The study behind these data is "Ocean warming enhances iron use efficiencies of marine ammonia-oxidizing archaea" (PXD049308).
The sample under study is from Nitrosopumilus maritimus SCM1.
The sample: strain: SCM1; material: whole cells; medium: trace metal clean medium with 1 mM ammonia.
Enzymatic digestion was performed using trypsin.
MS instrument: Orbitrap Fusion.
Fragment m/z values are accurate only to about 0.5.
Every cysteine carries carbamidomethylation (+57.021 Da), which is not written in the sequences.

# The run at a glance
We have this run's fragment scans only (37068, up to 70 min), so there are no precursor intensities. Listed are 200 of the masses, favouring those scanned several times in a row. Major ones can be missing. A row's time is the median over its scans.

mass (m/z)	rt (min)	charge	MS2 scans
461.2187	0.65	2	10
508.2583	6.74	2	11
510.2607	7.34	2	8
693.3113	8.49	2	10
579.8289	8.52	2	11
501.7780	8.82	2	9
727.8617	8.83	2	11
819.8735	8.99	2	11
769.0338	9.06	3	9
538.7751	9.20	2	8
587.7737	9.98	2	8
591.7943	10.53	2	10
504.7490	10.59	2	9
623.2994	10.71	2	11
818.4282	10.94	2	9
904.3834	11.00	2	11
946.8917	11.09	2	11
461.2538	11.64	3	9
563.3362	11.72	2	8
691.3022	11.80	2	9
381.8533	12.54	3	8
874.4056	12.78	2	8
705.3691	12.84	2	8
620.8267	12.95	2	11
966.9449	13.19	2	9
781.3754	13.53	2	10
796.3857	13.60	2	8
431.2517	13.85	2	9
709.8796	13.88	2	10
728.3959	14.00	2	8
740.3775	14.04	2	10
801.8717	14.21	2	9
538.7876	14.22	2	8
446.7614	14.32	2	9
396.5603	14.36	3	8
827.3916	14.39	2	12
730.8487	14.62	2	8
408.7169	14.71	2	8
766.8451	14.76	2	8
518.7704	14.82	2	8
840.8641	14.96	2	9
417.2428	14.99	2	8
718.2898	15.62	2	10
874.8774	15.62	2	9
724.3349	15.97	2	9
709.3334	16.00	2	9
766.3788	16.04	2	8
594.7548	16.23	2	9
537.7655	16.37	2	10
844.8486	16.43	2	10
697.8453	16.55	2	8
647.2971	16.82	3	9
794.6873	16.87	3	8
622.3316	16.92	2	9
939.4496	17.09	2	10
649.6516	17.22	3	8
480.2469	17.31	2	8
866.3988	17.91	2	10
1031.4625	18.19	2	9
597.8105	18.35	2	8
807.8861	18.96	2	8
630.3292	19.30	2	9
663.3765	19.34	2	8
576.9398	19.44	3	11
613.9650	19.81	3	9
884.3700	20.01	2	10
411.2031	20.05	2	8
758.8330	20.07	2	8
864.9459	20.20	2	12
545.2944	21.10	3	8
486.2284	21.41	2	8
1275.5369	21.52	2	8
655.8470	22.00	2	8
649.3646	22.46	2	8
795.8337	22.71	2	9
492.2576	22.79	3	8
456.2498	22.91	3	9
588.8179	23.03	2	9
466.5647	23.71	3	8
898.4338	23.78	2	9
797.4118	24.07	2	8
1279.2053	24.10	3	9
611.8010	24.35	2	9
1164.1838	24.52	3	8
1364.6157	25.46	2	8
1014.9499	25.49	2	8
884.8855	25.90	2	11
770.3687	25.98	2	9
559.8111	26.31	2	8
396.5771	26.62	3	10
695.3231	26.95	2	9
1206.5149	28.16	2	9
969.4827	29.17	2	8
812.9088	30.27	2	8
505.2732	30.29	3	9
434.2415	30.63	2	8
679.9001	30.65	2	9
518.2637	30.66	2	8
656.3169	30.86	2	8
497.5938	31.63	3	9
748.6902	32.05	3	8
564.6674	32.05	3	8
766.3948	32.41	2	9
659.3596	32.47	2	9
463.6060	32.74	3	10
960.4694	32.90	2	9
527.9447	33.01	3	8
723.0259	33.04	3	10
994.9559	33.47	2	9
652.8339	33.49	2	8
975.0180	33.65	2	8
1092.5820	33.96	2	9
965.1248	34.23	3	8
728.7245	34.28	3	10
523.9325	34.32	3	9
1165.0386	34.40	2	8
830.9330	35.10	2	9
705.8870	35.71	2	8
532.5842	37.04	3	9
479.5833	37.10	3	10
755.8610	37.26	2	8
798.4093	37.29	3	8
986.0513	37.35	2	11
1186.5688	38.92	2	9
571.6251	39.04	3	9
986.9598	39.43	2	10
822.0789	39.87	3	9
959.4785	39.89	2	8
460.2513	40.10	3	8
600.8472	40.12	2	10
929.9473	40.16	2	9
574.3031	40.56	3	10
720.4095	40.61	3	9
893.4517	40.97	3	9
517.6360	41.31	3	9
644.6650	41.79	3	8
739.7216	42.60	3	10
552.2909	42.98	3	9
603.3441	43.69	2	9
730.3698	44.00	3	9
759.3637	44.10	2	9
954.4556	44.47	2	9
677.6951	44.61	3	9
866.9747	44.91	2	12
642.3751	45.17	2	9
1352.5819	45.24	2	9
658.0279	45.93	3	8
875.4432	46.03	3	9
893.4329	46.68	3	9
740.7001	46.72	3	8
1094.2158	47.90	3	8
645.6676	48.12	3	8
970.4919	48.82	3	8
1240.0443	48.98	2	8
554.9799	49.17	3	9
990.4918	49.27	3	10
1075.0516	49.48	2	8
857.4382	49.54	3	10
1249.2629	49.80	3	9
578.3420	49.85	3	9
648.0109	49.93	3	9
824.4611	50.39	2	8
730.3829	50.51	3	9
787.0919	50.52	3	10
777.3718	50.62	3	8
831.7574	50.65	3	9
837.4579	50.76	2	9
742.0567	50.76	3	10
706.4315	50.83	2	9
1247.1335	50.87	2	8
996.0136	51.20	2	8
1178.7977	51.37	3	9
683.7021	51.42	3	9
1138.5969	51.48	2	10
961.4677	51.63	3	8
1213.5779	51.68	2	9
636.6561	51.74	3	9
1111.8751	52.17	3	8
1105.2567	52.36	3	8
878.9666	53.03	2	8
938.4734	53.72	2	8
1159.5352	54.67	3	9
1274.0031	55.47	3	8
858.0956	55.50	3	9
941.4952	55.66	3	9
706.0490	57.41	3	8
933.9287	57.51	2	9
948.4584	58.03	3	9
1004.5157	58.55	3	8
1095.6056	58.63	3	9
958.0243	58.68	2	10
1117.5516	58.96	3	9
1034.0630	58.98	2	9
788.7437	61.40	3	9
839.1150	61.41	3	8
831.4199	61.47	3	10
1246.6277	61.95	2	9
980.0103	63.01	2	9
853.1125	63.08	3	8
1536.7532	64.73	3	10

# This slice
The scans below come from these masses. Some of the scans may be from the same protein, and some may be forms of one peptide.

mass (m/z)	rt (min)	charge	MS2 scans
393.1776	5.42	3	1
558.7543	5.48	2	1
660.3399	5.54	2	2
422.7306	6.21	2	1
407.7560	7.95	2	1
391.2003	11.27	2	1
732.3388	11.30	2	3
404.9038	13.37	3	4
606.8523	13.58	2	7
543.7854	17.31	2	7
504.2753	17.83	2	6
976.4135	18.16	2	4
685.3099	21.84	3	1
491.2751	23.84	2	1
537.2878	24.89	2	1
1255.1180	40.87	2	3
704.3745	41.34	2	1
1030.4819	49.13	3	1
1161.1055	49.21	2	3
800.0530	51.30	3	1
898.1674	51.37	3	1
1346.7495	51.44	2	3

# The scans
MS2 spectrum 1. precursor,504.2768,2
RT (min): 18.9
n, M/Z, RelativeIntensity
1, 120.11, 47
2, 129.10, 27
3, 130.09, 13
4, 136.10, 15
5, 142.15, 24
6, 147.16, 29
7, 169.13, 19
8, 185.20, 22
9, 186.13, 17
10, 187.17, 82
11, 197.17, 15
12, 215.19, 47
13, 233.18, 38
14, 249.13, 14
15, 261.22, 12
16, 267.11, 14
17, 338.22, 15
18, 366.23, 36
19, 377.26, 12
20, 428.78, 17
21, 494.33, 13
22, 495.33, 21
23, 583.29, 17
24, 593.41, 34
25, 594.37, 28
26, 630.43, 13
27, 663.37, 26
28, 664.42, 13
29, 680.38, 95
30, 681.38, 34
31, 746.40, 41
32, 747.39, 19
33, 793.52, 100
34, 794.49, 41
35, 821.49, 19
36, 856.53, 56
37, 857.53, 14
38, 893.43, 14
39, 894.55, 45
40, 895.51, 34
ID: LTISSEMVK 0.99
From: ORC1-type DNA replication protein (Nmar_0001, A9A4Z2)
Peak labels:
147.16	y1
377.26	y3
593.41	y5
680.38	y6
793.52	y7
894.55	y8
215.19	b2
129.10	y1-H2O
663.37	y6-NH3
197.17	b2-H2O
187.17	a2
495.33	p-H2O++
664.42	y6-NH3 iso1
681.38	y6 iso1
794.49	y7 iso1

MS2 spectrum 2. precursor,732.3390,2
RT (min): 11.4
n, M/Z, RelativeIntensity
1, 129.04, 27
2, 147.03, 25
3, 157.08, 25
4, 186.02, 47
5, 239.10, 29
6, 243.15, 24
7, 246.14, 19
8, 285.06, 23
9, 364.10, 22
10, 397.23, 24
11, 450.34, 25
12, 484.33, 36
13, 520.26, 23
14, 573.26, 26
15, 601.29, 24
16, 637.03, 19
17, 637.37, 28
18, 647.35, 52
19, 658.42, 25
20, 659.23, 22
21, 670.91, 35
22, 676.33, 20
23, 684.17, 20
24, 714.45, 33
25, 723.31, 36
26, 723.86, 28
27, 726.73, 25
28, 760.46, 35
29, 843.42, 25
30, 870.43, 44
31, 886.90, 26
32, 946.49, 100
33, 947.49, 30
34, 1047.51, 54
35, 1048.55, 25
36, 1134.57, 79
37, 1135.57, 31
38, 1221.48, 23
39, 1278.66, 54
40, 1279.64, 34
ID: ANGSSTGEIYSSYK 0.99
From: ORC1-type DNA replication protein (Nmar_0001, A9A4Z2)
Peak labels:
147.03	y1
397.23	y3
484.33	y4
647.35	y5
760.46	y6
946.49	y8
1047.51	y9
1134.57	y10
1221.48	y11
1278.66	y12
186.02	b2
243.15	b3
129.04	y1-H2O
676.33	a8
723.31	p-H2O++
947.49	y8 iso1
1048.55	y9 iso1
1135.57	y10 iso1
1279.64	y12 iso1

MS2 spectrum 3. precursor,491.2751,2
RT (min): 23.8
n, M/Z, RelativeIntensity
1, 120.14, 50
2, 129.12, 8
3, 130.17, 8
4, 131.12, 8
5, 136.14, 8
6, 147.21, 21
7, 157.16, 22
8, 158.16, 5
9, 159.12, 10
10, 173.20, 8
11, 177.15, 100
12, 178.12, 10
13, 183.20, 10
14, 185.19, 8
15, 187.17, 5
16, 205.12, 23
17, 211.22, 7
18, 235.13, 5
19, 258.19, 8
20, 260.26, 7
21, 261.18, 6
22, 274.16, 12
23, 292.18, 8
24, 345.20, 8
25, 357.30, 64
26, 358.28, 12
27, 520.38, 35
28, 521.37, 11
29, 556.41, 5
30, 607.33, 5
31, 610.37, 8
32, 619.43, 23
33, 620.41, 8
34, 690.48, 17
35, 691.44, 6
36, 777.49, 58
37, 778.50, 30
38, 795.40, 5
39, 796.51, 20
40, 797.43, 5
ID: GFSAVYPIK 0.99
From: Protein translocase subunit SecY (secY, A9A599)
Peak labels:
147.21	y1
260.26	y2
357.30	y3
520.38	y4
619.43	y5
690.48	y6
777.49	y7
205.12	b2
292.18	b3
129.12	y1-H2O
130.17	y1-NH3
187.17	b2-H2O
274.16	b3-H2O
345.20	b4-H2O
607.33	b6-H2O
177.15	a2
120.14	immonium F
136.14	immonium Y
358.28	y3 iso1
521.37	y4 iso1
620.41	y5 iso1
691.44	y6 iso1
778.50	y7 iso1

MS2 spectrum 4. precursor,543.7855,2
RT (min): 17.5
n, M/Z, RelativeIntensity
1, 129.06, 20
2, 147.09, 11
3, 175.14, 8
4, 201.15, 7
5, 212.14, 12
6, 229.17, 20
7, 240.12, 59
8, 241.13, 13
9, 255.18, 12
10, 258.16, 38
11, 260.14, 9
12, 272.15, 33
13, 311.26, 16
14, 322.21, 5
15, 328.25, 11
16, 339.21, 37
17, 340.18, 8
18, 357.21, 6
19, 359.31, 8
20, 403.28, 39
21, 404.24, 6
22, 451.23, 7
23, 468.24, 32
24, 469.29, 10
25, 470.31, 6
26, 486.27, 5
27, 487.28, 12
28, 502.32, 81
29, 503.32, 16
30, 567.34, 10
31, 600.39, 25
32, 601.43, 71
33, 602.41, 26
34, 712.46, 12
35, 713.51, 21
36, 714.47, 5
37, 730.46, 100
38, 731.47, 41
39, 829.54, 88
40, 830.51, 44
ID: EQVEVVMPR 0.99
From: Protein translocase subunit SecY (secY, A9A599)
Peak labels:
175.14	y1
272.15	y2
403.28	y3
502.32	y4
601.43	y5
730.46	y6
829.54	y7
258.16	b2
357.21	b3
486.27	b4
255.18	y2-NH3
712.46	y6-H2O
713.51	y6-NH3
240.12	b2-H2O
339.21	b3-H2O
468.24	b4-H2O
567.34	b5-H2O
404.24	y3 iso1
503.32	y4 iso1
602.41	y5 iso1
714.47	y6-NH3 iso1
731.47	y6 iso1
830.51	y7 iso1

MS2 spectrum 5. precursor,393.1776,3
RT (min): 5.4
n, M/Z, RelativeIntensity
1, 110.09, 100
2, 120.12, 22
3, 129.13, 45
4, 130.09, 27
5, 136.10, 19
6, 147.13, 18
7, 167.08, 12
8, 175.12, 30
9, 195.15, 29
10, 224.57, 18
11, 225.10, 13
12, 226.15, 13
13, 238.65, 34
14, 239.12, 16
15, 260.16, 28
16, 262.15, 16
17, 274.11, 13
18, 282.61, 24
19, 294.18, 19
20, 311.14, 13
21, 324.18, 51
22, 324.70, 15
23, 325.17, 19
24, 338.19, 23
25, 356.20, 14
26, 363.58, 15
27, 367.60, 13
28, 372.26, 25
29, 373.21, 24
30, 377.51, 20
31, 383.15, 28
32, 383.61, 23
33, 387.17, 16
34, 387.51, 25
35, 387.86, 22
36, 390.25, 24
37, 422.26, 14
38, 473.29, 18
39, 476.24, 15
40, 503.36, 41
ID: no reliable match

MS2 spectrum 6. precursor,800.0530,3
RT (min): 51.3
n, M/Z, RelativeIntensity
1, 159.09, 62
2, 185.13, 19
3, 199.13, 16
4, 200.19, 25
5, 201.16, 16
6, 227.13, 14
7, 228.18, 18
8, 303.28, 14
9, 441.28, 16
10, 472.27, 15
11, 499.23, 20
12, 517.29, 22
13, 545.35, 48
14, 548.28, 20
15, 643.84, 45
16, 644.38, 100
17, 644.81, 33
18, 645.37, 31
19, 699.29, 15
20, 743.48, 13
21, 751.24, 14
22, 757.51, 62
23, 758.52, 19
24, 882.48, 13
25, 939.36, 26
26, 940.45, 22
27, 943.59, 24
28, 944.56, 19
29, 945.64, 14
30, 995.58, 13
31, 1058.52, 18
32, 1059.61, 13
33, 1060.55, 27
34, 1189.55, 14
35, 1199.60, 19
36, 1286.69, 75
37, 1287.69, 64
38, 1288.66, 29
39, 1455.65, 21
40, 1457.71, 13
ID: LAGSGMPTSFDEFDWIVNQGVK 0.90
From: Dual specificity protein phosphatase (Nmar_1760, A9A3V6)
Peak labels:
303.28	y3
545.35	y5
644.38	y6
757.51	y7
943.59	y8
472.27	y8++
1058.52	y9
185.13	b2
517.29	b6
1455.65	b14
228.18	y2-H2O
499.23	b6-H2O
159.09	immonium W
758.52	y7 iso1
1059.61	y9 iso1

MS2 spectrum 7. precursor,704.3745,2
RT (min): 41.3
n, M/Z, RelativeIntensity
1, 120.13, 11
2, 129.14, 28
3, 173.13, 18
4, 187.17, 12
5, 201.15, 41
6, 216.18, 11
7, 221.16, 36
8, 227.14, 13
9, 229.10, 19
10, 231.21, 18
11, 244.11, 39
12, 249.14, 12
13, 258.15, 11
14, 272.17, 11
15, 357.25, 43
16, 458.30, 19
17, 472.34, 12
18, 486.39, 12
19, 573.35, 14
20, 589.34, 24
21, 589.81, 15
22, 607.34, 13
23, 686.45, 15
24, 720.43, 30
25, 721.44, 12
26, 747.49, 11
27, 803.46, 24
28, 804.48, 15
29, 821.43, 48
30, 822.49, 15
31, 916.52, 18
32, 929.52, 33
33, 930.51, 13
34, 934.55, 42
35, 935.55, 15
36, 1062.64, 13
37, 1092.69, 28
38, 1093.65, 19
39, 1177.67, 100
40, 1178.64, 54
ID: TFKDDLTLQDIV 0.99
From: ORC1-type DNA replication protein (Nmar_0001, A9A4Z2)
Peak labels:
231.21	y2
916.52	y8
249.14	b2
607.34	b5
720.43	b6
821.43	b7
934.55	b8
1062.64	b9
1177.67	b10
589.34	b5-H2O
803.46	b7-H2O
221.16	a2
120.13	immonium F
721.44	b6 iso1
804.48	b7-H2O iso1
822.49	b7 iso1
935.55	b8 iso1
1178.64	b10 iso1

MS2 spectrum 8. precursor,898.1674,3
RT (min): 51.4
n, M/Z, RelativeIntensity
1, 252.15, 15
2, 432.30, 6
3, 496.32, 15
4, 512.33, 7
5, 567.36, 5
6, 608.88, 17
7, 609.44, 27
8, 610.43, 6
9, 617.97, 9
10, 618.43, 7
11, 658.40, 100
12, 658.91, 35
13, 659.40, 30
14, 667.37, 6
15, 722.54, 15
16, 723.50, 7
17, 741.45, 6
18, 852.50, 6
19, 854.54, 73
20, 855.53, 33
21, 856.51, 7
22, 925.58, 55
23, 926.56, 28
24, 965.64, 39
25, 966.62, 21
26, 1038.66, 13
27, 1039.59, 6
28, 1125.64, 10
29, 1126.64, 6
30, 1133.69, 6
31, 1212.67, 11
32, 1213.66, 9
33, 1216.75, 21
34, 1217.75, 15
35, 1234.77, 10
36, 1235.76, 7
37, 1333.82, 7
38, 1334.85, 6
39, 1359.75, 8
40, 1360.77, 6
ID: IPTAIIIGGEPATVFSSIAPVPEGLDK 0.99
From: UbiD family decarboxylase (Nmar_0555, A9A238)
Peak labels:
432.30	y4
658.40	y6
854.54	y8
925.58	y9
1038.66	y10
1125.64	y11
1212.67	y12
1359.75	y13
496.32	b5
609.44	b6
722.54	b7
965.64	b10
1133.69	b12
567.36	b12++
1234.77	b13
617.97	b13++
1333.82	b14
667.37	b14++
608.88	b13-H2O++
610.43	b6 iso1
723.50	b7 iso1
855.53	y8 iso1
926.56	y9 iso1
966.62	b10 iso1
1039.59	y10 iso1
1126.64	y11 iso1
1213.66	y12 iso1
1235.76	b13 iso1
1334.85	b14 iso1
1360.77	y13 iso1

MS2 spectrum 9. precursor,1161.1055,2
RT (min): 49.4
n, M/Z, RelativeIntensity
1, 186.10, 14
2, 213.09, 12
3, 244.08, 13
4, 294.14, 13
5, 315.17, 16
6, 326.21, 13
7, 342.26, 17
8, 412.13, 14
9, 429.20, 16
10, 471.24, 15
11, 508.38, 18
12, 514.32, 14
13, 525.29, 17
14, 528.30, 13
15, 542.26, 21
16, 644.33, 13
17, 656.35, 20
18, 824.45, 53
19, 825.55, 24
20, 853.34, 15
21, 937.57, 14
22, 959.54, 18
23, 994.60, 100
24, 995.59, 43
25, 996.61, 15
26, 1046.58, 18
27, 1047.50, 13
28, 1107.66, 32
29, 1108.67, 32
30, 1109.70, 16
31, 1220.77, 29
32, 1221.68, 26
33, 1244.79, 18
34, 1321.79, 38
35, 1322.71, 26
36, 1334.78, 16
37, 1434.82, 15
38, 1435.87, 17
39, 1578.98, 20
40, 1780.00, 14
ID: ANENLNSGSLTLIGISNDLTFK 0.99
From: ORC1-type DNA replication protein (Nmar_0001, A9A4Z2)
Peak labels:
294.14	y2
508.38	y4
824.45	y7
937.57	y8
994.60	y9
1107.66	y10
1220.77	y11
1321.79	y12
1434.82	y13
1578.98	y15
1780.00	y17
186.10	b2
315.17	b3
429.20	b4
542.26	b5
656.35	b6
412.13	b4-NH3
525.29	b5-NH3
514.32	a5
825.55	y7 iso1
995.59	y9 iso1
1221.68	y11 iso1
1322.71	y12 iso1

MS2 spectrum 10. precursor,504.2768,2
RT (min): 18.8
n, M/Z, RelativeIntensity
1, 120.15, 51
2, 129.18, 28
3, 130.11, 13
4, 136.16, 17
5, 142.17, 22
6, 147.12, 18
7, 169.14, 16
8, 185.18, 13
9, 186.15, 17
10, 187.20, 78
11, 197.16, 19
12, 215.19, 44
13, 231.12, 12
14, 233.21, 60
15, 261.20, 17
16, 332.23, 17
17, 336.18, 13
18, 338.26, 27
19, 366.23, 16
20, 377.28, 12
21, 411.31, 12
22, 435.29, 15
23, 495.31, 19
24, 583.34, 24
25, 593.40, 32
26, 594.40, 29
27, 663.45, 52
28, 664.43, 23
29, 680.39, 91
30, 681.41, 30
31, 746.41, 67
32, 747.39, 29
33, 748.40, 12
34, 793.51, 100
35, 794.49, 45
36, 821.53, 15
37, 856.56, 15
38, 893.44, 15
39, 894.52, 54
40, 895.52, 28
Same precursor as scan 1 and at about the same time. Recurring here: that scan's b2, y1, y3, y5, y6, y7 and y8.
ID: LTISSEMVK 0.99
From: ORC1-type DNA replication protein (Nmar_0001, A9A4Z2)
Peak labels:
147.12	y1
377.28	y3
593.40	y5
680.39	y6
793.51	y7
894.52	y8
215.19	b2
129.18	y1-H2O
197.16	b2-H2O
187.20	a2
495.31	p-H2O++
681.41	y6 iso1
794.49	y7 iso1
895.52	y8 iso1

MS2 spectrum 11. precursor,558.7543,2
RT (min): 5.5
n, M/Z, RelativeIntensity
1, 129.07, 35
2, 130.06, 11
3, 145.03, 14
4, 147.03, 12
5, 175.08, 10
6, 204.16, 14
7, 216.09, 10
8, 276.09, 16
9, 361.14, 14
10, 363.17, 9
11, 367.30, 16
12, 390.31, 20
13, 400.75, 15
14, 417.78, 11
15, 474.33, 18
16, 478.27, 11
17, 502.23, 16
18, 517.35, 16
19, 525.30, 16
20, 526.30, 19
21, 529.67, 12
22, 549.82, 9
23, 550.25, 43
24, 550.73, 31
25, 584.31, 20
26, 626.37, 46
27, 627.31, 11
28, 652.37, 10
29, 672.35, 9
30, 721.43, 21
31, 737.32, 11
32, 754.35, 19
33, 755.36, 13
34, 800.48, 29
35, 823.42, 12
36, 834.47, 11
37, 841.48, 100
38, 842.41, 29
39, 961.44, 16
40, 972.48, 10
ID: SGMSQTGTYGK 0.99
From: Uncharacterized protein (Nmar_0364, A9A561)
Peak labels:
147.03	y1
204.16	y2
367.30	y3
525.30	y5
626.37	y6
754.35	y7
841.48	y8
972.48	y9
145.03	b2
276.09	b3
363.17	b4
129.07	y1-H2O
823.42	y8-H2O
549.82	p-H2O++
550.73	p-NH3++
627.31	y6 iso1
842.41	y8 iso1

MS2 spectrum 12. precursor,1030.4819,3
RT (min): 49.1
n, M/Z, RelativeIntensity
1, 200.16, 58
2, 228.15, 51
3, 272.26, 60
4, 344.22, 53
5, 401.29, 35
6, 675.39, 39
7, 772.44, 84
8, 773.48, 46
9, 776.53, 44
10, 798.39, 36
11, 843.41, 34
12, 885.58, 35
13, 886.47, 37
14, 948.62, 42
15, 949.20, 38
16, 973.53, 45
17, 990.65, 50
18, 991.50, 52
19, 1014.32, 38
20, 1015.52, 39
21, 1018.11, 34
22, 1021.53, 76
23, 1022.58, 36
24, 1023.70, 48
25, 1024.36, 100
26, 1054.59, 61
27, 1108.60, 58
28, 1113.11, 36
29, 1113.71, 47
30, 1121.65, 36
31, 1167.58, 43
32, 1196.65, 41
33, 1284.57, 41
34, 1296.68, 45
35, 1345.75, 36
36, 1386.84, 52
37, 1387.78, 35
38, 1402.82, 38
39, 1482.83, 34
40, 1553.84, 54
ID: ISEAFEAESVDESALNLCAALAGGEHGDAR 0.60
From: ORC1-type DNA replication protein (Nmar_0001, A9A4Z2), if the peptide is right
Peak labels:
798.39	y8
1284.57	y13
1014.32	y20++
401.29	b4
1054.59	b20++
228.15	y2-H2O

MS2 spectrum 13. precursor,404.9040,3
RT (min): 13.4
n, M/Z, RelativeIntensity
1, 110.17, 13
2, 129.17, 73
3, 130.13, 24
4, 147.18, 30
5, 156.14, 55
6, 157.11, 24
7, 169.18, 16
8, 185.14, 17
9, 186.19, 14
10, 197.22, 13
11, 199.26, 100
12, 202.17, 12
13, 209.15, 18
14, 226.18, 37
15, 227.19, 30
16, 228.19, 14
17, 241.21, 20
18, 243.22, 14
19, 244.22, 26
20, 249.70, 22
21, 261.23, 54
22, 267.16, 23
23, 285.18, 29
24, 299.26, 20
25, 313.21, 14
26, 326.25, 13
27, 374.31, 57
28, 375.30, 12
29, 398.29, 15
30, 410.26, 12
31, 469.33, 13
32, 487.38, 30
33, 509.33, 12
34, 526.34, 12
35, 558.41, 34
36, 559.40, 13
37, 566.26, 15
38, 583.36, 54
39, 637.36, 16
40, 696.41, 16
ID: SNKPVEALLNK 0.99
From: Protein translocase subunit SecY (secY, A9A599)
Peak labels:
147.18	y1
261.23	y2
374.31	y3
487.38	y4
558.41	y5
202.17	b2
526.34	b5
129.17	y1-H2O
243.22	y2-H2O
469.33	y4-H2O
185.14	b2-NH3
313.21	b3-NH3
410.26	b4-NH3
637.36	b6-H2O
244.22	y2-NH3 or y4++
375.30	y3 iso1
559.40	y5 iso1

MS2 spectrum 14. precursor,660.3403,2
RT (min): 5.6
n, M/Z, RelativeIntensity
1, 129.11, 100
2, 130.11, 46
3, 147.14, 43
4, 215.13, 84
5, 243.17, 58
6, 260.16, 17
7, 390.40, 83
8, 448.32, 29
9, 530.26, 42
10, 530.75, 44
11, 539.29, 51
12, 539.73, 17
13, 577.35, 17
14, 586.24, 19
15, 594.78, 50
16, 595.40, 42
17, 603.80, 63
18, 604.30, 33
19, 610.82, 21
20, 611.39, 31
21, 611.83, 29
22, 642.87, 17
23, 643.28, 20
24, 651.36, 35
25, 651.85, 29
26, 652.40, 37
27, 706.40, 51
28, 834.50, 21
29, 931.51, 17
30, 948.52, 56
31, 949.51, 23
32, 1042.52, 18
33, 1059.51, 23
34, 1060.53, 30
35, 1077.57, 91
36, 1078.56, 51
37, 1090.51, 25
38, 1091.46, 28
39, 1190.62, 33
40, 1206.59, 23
ID: IEENKEETSLK 0.99
From: ORC1-type DNA replication protein (Nmar_0001, A9A4Z2)
Peak labels:
147.14	y1
260.16	y2
448.32	y4
577.35	y5
706.40	y6
834.50	y7
948.52	y8
1077.57	y9
539.29	y9++
1206.59	y10
603.80	y10++
243.17	b2
1060.53	b9
129.11	y1-H2O
931.51	y8-NH3
1059.51	y9-H2O
1042.52	b9-H2O
215.13	a2
651.36	p-H2O++
949.51	y8 iso1
1078.56	y9 iso1

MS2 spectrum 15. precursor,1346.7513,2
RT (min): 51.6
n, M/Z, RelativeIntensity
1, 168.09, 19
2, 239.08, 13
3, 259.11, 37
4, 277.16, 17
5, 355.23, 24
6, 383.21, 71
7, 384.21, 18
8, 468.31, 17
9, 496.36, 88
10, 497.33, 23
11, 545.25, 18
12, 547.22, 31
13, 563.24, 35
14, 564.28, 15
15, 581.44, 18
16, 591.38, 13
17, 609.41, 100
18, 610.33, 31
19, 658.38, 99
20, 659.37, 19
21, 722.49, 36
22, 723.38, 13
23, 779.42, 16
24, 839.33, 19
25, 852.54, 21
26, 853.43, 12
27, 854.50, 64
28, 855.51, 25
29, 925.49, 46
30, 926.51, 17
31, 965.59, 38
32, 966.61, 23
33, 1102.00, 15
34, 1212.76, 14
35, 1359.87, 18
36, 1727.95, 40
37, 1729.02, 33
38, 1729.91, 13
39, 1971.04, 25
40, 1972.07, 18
The same neutral mass as scan 8, at another charge and at about the same time. Recurring here: scan 8's b6, b7, b10, y6, y8, y9, y12 and y13.
ID: IPTAIIIGGEPATVFSSIAPVPEGLDK 0.90
From: UbiD family decarboxylase (Nmar_0555, A9A238)
Peak labels:
658.38	y6
854.50	y8
925.49	y9
1212.76	y12
1359.87	y13
1727.95	y17
1971.04	y20
383.21	b4
496.36	b5
609.41	b6
722.49	b7
779.42	b8
965.59	b10
591.38	b6-H2O
355.23	a4
468.31	a5
581.44	a6
384.21	b4 iso1
497.33	b5 iso1
610.33	b6 iso1
659.37	y6 iso1
723.38	b7 iso1
855.51	y8 iso1
926.51	y9 iso1
966.61	b10 iso1
1729.02	y17 iso1
1972.07	y20 iso1

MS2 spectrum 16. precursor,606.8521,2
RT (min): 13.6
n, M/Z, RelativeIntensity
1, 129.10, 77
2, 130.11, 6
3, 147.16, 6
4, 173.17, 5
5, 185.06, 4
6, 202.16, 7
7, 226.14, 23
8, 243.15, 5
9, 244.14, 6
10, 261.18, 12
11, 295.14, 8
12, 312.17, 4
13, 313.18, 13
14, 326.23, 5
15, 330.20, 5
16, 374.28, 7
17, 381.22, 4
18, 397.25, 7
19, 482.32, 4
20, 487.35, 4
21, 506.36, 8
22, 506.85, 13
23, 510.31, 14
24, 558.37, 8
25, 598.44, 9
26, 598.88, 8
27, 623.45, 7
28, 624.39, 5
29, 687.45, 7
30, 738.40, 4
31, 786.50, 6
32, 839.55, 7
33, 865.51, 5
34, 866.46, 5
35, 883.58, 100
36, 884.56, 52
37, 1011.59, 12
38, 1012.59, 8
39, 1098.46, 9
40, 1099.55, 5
The same neutral mass as scan 13, at another charge and at about the same time. Recurring here: that scan's b2, y1, y2, y3, y4 and y5.
ID: SNKPVEALLNK 0.99
From: Protein translocase subunit SecY (secY, A9A599)
Peak labels:
147.16	y1
261.18	y2
374.28	y3
487.35	y4
558.37	y5
687.45	y6
786.50	y7
883.58	y8
1011.59	y9
506.36	y9++
202.16	b2
330.20	b3
839.55	b8
129.10	y1-H2O
243.15	y2-H2O
244.14	y2-NH3
865.51	y8-H2O
185.06	b2-NH3
312.17	b3-H2O
313.18	b3-NH3
884.56	y8 iso1
1012.59	y9 iso1

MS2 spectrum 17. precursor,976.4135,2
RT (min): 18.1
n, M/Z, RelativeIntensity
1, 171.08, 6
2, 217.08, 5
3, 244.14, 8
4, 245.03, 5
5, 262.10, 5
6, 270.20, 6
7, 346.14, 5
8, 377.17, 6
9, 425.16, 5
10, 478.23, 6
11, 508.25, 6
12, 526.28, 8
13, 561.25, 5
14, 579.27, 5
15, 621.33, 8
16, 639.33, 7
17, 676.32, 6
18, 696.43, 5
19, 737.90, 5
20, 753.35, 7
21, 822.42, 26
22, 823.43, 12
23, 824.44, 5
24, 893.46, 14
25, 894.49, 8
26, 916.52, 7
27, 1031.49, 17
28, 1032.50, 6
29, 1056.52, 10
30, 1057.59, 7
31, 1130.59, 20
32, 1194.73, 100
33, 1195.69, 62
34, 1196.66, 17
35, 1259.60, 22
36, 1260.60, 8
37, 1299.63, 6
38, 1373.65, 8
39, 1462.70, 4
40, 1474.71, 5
ID: DAHTTLGGYDVENTTDEN 0.99
From: Uncharacterized protein (Nmar_0364, A9A561)
Peak labels:
262.10	y2
377.17	y3
478.23	y4
579.27	y5
822.42	y7
425.16	b4
526.28	b5
639.33	b6
696.43	b7
753.35	b8
916.52	b9
1031.49	b10
1130.59	b11
1259.60	b12
1373.65	b13
1474.71	b14
737.90	b14++
244.14	y2-H2O
561.25	y5-H2O
676.32	y6-NH3
508.25	b5-H2O
621.33	b6-H2O
823.43	y7 iso1
1032.50	b10 iso1
1260.60	b12 iso1

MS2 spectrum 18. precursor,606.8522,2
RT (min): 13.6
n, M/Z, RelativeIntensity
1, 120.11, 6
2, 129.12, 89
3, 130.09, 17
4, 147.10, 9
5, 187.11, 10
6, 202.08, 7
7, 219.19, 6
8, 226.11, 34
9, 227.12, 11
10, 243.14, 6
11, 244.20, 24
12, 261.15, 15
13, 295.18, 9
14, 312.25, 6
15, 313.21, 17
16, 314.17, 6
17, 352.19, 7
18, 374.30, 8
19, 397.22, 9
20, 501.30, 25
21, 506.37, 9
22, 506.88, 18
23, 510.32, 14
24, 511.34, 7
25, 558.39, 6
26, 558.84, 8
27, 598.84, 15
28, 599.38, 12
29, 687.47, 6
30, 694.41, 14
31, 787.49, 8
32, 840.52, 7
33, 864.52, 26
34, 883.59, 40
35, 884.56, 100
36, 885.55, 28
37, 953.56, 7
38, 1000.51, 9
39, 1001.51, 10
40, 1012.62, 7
Same precursor as scan 16 and at about the same time. Recurring here: scan 16's b2, y1, y2, y3, y5, y6, y8 and y9++.
ID: SNKPVEALLNK 0.99
From: Protein translocase subunit SecY (secY, A9A599)
Peak labels:
147.10	y1
261.15	y2
374.30	y3
558.39	y5
687.47	y6
883.59	y8
506.37	y9++
202.08	b2
129.12	y1-H2O
243.14	y2-H2O
244.20	y2-NH3
312.25	b3-H2O
313.21	b3-NH3

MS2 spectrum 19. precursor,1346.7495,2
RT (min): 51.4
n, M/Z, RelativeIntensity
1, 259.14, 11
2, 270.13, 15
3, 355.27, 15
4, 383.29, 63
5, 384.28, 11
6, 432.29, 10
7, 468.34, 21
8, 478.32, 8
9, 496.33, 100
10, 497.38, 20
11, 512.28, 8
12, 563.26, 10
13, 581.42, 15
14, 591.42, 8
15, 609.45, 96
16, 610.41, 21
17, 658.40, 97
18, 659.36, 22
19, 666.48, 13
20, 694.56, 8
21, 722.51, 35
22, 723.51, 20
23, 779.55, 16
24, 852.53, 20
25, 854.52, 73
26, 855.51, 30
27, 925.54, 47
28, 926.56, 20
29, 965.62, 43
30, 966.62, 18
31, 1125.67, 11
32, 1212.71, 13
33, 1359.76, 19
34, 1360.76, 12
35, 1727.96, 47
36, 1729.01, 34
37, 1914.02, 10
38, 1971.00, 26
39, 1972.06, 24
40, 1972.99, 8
Same precursor as scan 15 and at about the same time. Shared peaks include that scan's b10, y6, y8, y9, y12, y13, y17 and y20.
ID: IPTAIIIGGEPATVFSSIAPVPEGLDK 0.99
From: UbiD family decarboxylase (Nmar_0555, A9A238)
Peak labels:
432.29	y4
658.40	y6
854.52	y8
925.54	y9
1125.67	y11
1212.71	y12
1359.76	y13
1727.96	y17
1914.02	y19
1971.00	y20
383.29	b4
496.33	b5
609.45	b6
722.51	b7
779.55	b8
965.62	b10
478.32	b5-H2O
591.42	b6-H2O
355.27	a4
468.34	a5
581.42	a6
694.56	a7
384.28	b4 iso1
497.38	b5 iso1
610.41	b6 iso1
659.36	y6 iso1
723.51	b7 iso1
855.51	y8 iso1
926.56	y9 iso1
966.62	b10 iso1
1360.76	y13 iso1
1729.01	y17 iso1
1972.06	y20 iso1

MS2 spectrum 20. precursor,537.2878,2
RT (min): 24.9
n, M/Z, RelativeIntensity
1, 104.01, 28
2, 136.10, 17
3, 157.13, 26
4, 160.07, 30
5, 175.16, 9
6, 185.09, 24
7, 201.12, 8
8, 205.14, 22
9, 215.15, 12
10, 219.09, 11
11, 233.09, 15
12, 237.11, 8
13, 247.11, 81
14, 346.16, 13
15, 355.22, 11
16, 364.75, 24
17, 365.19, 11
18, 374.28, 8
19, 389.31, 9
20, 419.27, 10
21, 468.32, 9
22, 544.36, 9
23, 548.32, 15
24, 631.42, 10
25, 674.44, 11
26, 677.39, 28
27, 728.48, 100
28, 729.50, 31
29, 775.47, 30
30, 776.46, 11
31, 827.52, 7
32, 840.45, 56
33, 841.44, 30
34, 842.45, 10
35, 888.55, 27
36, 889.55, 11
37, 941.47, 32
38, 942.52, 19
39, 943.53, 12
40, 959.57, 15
ID: MDVPSGLLNK 0.99
From: UbiD family decarboxylase (Nmar_0555, A9A238)
Peak labels:
374.28	y3
544.36	y5
631.42	y6
728.48	y7
364.75	y7++
827.52	y8
247.11	b2
346.16	b3
219.09	a2
729.50	y7 iso1

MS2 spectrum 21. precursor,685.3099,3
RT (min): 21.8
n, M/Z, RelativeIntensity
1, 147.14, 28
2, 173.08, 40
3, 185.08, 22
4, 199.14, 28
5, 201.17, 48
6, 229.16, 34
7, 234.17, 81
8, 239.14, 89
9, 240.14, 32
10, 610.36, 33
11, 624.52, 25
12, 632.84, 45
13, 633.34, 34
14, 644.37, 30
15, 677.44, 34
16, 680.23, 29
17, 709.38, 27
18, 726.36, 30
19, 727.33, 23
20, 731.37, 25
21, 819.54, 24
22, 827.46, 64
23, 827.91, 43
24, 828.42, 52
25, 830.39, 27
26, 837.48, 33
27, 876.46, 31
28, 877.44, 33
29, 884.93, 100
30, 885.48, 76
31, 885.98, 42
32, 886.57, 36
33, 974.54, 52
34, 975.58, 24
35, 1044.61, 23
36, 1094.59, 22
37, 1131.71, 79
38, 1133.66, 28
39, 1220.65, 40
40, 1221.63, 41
ID: GDIDSDYSNIHQVNFDSK 0.99
From: Secreted periplasmic Zn-dependent protease (Nmar_1087, A9A4K5)
Peak labels:
147.14	y1
234.17	y2
610.36	y5
709.38	y6
837.48	y7
974.54	y8
726.36	y12++
827.46	y14++
884.93	y15++
173.08	b2
819.54	y7-H2O
975.58	y8 iso1

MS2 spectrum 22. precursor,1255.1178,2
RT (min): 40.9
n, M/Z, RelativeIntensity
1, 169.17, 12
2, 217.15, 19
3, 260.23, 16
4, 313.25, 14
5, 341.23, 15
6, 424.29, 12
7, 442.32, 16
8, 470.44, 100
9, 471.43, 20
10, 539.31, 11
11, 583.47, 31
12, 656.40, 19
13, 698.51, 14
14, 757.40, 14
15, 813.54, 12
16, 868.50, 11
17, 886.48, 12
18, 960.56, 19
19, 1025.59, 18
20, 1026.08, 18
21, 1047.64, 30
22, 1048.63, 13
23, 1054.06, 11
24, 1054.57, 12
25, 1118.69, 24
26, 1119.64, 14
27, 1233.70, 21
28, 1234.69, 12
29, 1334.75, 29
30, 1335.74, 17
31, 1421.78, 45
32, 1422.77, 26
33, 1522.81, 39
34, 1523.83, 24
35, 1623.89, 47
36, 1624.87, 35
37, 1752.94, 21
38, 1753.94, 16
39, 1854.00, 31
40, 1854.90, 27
ID: SEVSGPVTETTSTDASFDDLPILK 0.99
From: UbiD family decarboxylase (Nmar_0555, A9A238)
Peak labels:
260.23	y2
470.44	y4
583.47	y5
698.51	y6
813.54	y7
960.56	y8
1047.64	y9
1118.69	y10
1233.70	y11
1334.75	y12
1421.78	y13
1522.81	y14
1623.89	y15
1752.94	y16
1854.00	y17
1025.59	y19++
1054.06	y20++
217.15	b2
656.40	b7
757.40	b8
886.48	b9
442.32	b5-H2O
539.31	b6-H2O
868.50	b9-H2O
471.43	y4 iso1
1048.63	y9 iso1
1119.64	y10 iso1
1234.69	y11 iso1
1335.74	y12 iso1
1422.77	y13 iso1
1523.83	y14 iso1
1624.87	y15 iso1
1753.94	y16 iso1
1854.90	y17 iso1

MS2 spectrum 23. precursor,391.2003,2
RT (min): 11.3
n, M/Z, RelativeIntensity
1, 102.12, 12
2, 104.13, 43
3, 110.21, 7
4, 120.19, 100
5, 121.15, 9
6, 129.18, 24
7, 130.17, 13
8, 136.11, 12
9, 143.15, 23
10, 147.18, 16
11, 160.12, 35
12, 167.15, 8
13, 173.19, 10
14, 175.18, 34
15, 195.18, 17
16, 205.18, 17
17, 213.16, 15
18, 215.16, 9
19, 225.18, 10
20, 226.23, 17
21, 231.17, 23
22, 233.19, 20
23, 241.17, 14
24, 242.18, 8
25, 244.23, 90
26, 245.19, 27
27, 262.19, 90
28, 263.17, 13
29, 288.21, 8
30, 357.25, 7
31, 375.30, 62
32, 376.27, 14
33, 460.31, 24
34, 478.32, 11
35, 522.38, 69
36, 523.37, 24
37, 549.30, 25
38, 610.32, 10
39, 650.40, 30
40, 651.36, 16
ID: MTASFPK 0.99
From: UbiD family decarboxylase (Nmar_0555, A9A238)
Peak labels:
147.18	y1
244.23	y2
478.32	y4
549.30	y5
650.40	y6
233.19	b2
129.18	y1-H2O
226.23	y2-H2O
460.31	y4-H2O
215.16	b2-H2O
205.18	a2
120.19	immonium F
651.36	y6 iso1

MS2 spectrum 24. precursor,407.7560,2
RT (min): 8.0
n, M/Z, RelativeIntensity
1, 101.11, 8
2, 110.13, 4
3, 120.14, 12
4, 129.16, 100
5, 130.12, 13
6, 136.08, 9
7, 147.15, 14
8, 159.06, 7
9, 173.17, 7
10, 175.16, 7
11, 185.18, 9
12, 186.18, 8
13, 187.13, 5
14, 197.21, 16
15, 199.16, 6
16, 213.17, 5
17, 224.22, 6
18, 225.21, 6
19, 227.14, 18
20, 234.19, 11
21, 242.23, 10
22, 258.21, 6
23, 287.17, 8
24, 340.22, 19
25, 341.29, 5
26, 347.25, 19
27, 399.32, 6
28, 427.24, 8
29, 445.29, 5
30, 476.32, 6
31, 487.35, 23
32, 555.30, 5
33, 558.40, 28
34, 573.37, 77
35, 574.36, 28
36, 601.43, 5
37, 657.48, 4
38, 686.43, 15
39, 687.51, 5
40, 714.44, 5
ID: KLPELSK 0.99
From: UbiD family decarboxylase (Nmar_0555, A9A238)
Peak labels:
147.15	y1
234.19	y2
347.25	y3
476.32	y4
573.37	y5
287.17	y5++
686.43	y6
242.23	b2
129.16	y1-H2O
555.30	y5-H2O
224.22	b2-H2O
101.11	a1
574.36	y5 iso1
687.51	y6 iso1

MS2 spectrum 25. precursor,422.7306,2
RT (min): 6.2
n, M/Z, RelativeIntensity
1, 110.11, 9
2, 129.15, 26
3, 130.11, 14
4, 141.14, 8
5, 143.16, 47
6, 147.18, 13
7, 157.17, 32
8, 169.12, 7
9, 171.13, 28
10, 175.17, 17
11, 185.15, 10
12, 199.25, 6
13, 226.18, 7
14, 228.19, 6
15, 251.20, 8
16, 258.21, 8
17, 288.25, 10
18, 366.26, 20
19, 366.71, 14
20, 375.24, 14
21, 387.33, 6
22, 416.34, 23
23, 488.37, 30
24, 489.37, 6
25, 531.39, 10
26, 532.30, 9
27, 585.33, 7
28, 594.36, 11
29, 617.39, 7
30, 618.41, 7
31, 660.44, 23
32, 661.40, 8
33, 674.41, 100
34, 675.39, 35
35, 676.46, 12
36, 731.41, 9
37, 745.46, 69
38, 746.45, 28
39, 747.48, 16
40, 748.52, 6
ID: VAGELAER 0.99
From: ORC1-type DNA replication protein (Nmar_0001, A9A4Z2)
Peak labels:
175.17	y1
375.24	y3
488.37	y4
617.39	y5
674.41	y6
745.46	y7
171.13	b2
228.19	b3
157.17	y1-H2O
143.16	a2
489.37	y4 iso1
675.39	y6 iso1
746.45	y7 iso1

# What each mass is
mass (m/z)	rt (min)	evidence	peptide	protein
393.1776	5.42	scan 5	unknown	-
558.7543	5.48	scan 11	SGMSQTGTYGK	Uncharacterized protein (A9A561)
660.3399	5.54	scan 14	IEENKEETSLK	ORC1-type DNA replication protein (A9A4Z2)
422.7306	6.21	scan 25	VAGELAER	ORC1-type DNA replication protein (A9A4Z2)
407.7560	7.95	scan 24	KLPELSK	UbiD family decarboxylase (A9A238)
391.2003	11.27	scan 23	MTASFPK	UbiD family decarboxylase (A9A238)
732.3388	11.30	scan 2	ANGSSTGEIYSSYK	ORC1-type DNA replication protein (A9A4Z2)
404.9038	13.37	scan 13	SNKPVEALLNK	secY
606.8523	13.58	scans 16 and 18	SNKPVEALLNK	secY
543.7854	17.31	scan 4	EQVEVVMPR	secY
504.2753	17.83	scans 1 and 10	LTISSEMVK	ORC1-type DNA replication protein (A9A4Z2)
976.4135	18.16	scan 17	DAHTTLGGYDVENTTDEN	Uncharacterized protein (A9A561)
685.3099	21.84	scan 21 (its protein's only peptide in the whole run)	GDIDSDYSNIHQVNFDSK	Secreted periplasmic Zn-dependent protease (A9A4K5) (rests on one peptide)
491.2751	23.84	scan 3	GFSAVYPIK	secY
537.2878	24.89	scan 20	MDVPSGLLNK	UbiD family decarboxylase (A9A238)
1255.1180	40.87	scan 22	SEVSGPVTETTSTDASFDDLPILK	UbiD family decarboxylase (A9A238)
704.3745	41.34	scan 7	TFKDDLTLQDIV	ORC1-type DNA replication protein (A9A4Z2)
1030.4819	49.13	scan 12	ISEAFEAESVDESALNLCAALAGGEHGDAR (uncertain)	ORC1-type DNA replication protein (A9A4Z2), if the peptide is right
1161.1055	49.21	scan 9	ANENLNSGSLTLIGISNDLTFK	ORC1-type DNA replication protein (A9A4Z2)
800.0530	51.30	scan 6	LAGSGMPTSFDEFDWIVNQGVK	Dual specificity protein phosphatase (A9A3V6)
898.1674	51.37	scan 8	IPTAIIIGGEPATVFSSIAPVPEGLDK	UbiD family decarboxylase (A9A238)
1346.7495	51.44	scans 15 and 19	IPTAIIIGGEPATVFSSIAPVPEGLDK	UbiD family decarboxylase (A9A238)

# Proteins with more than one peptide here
- Scans 1, 2, 7, 9, 10, 14 and 25: 6 peptides of ORC1-type DNA replication protein (Nmar_0001, A9A4Z2). These scans cover residues 176-197, 268-275, 293-303, 319-332, 379-387 and 389-400 of its 400 residues. Scan 12 may belong here too.
- Scans 3, 4, 13, 16 and 18: 3 peptides of Protein translocase subunit SecY (secY, A9A599). These scans cover residues 270-278, 401-411 and 460-468 of its 476 residues.
- Scans 8, 15, 19, 20, 22, 23 and 24: 5 peptides of UbiD family decarboxylase (Nmar_0555, A9A238). These scans cover residues 92-101, 104-141 and 205-231 of its 480 residues.
- Scans 11 and 17: 2 peptides of Uncharacterized protein (Nmar_0364, A9A561). These scans cover residues 82-92 and 155-172 of its 172 residues.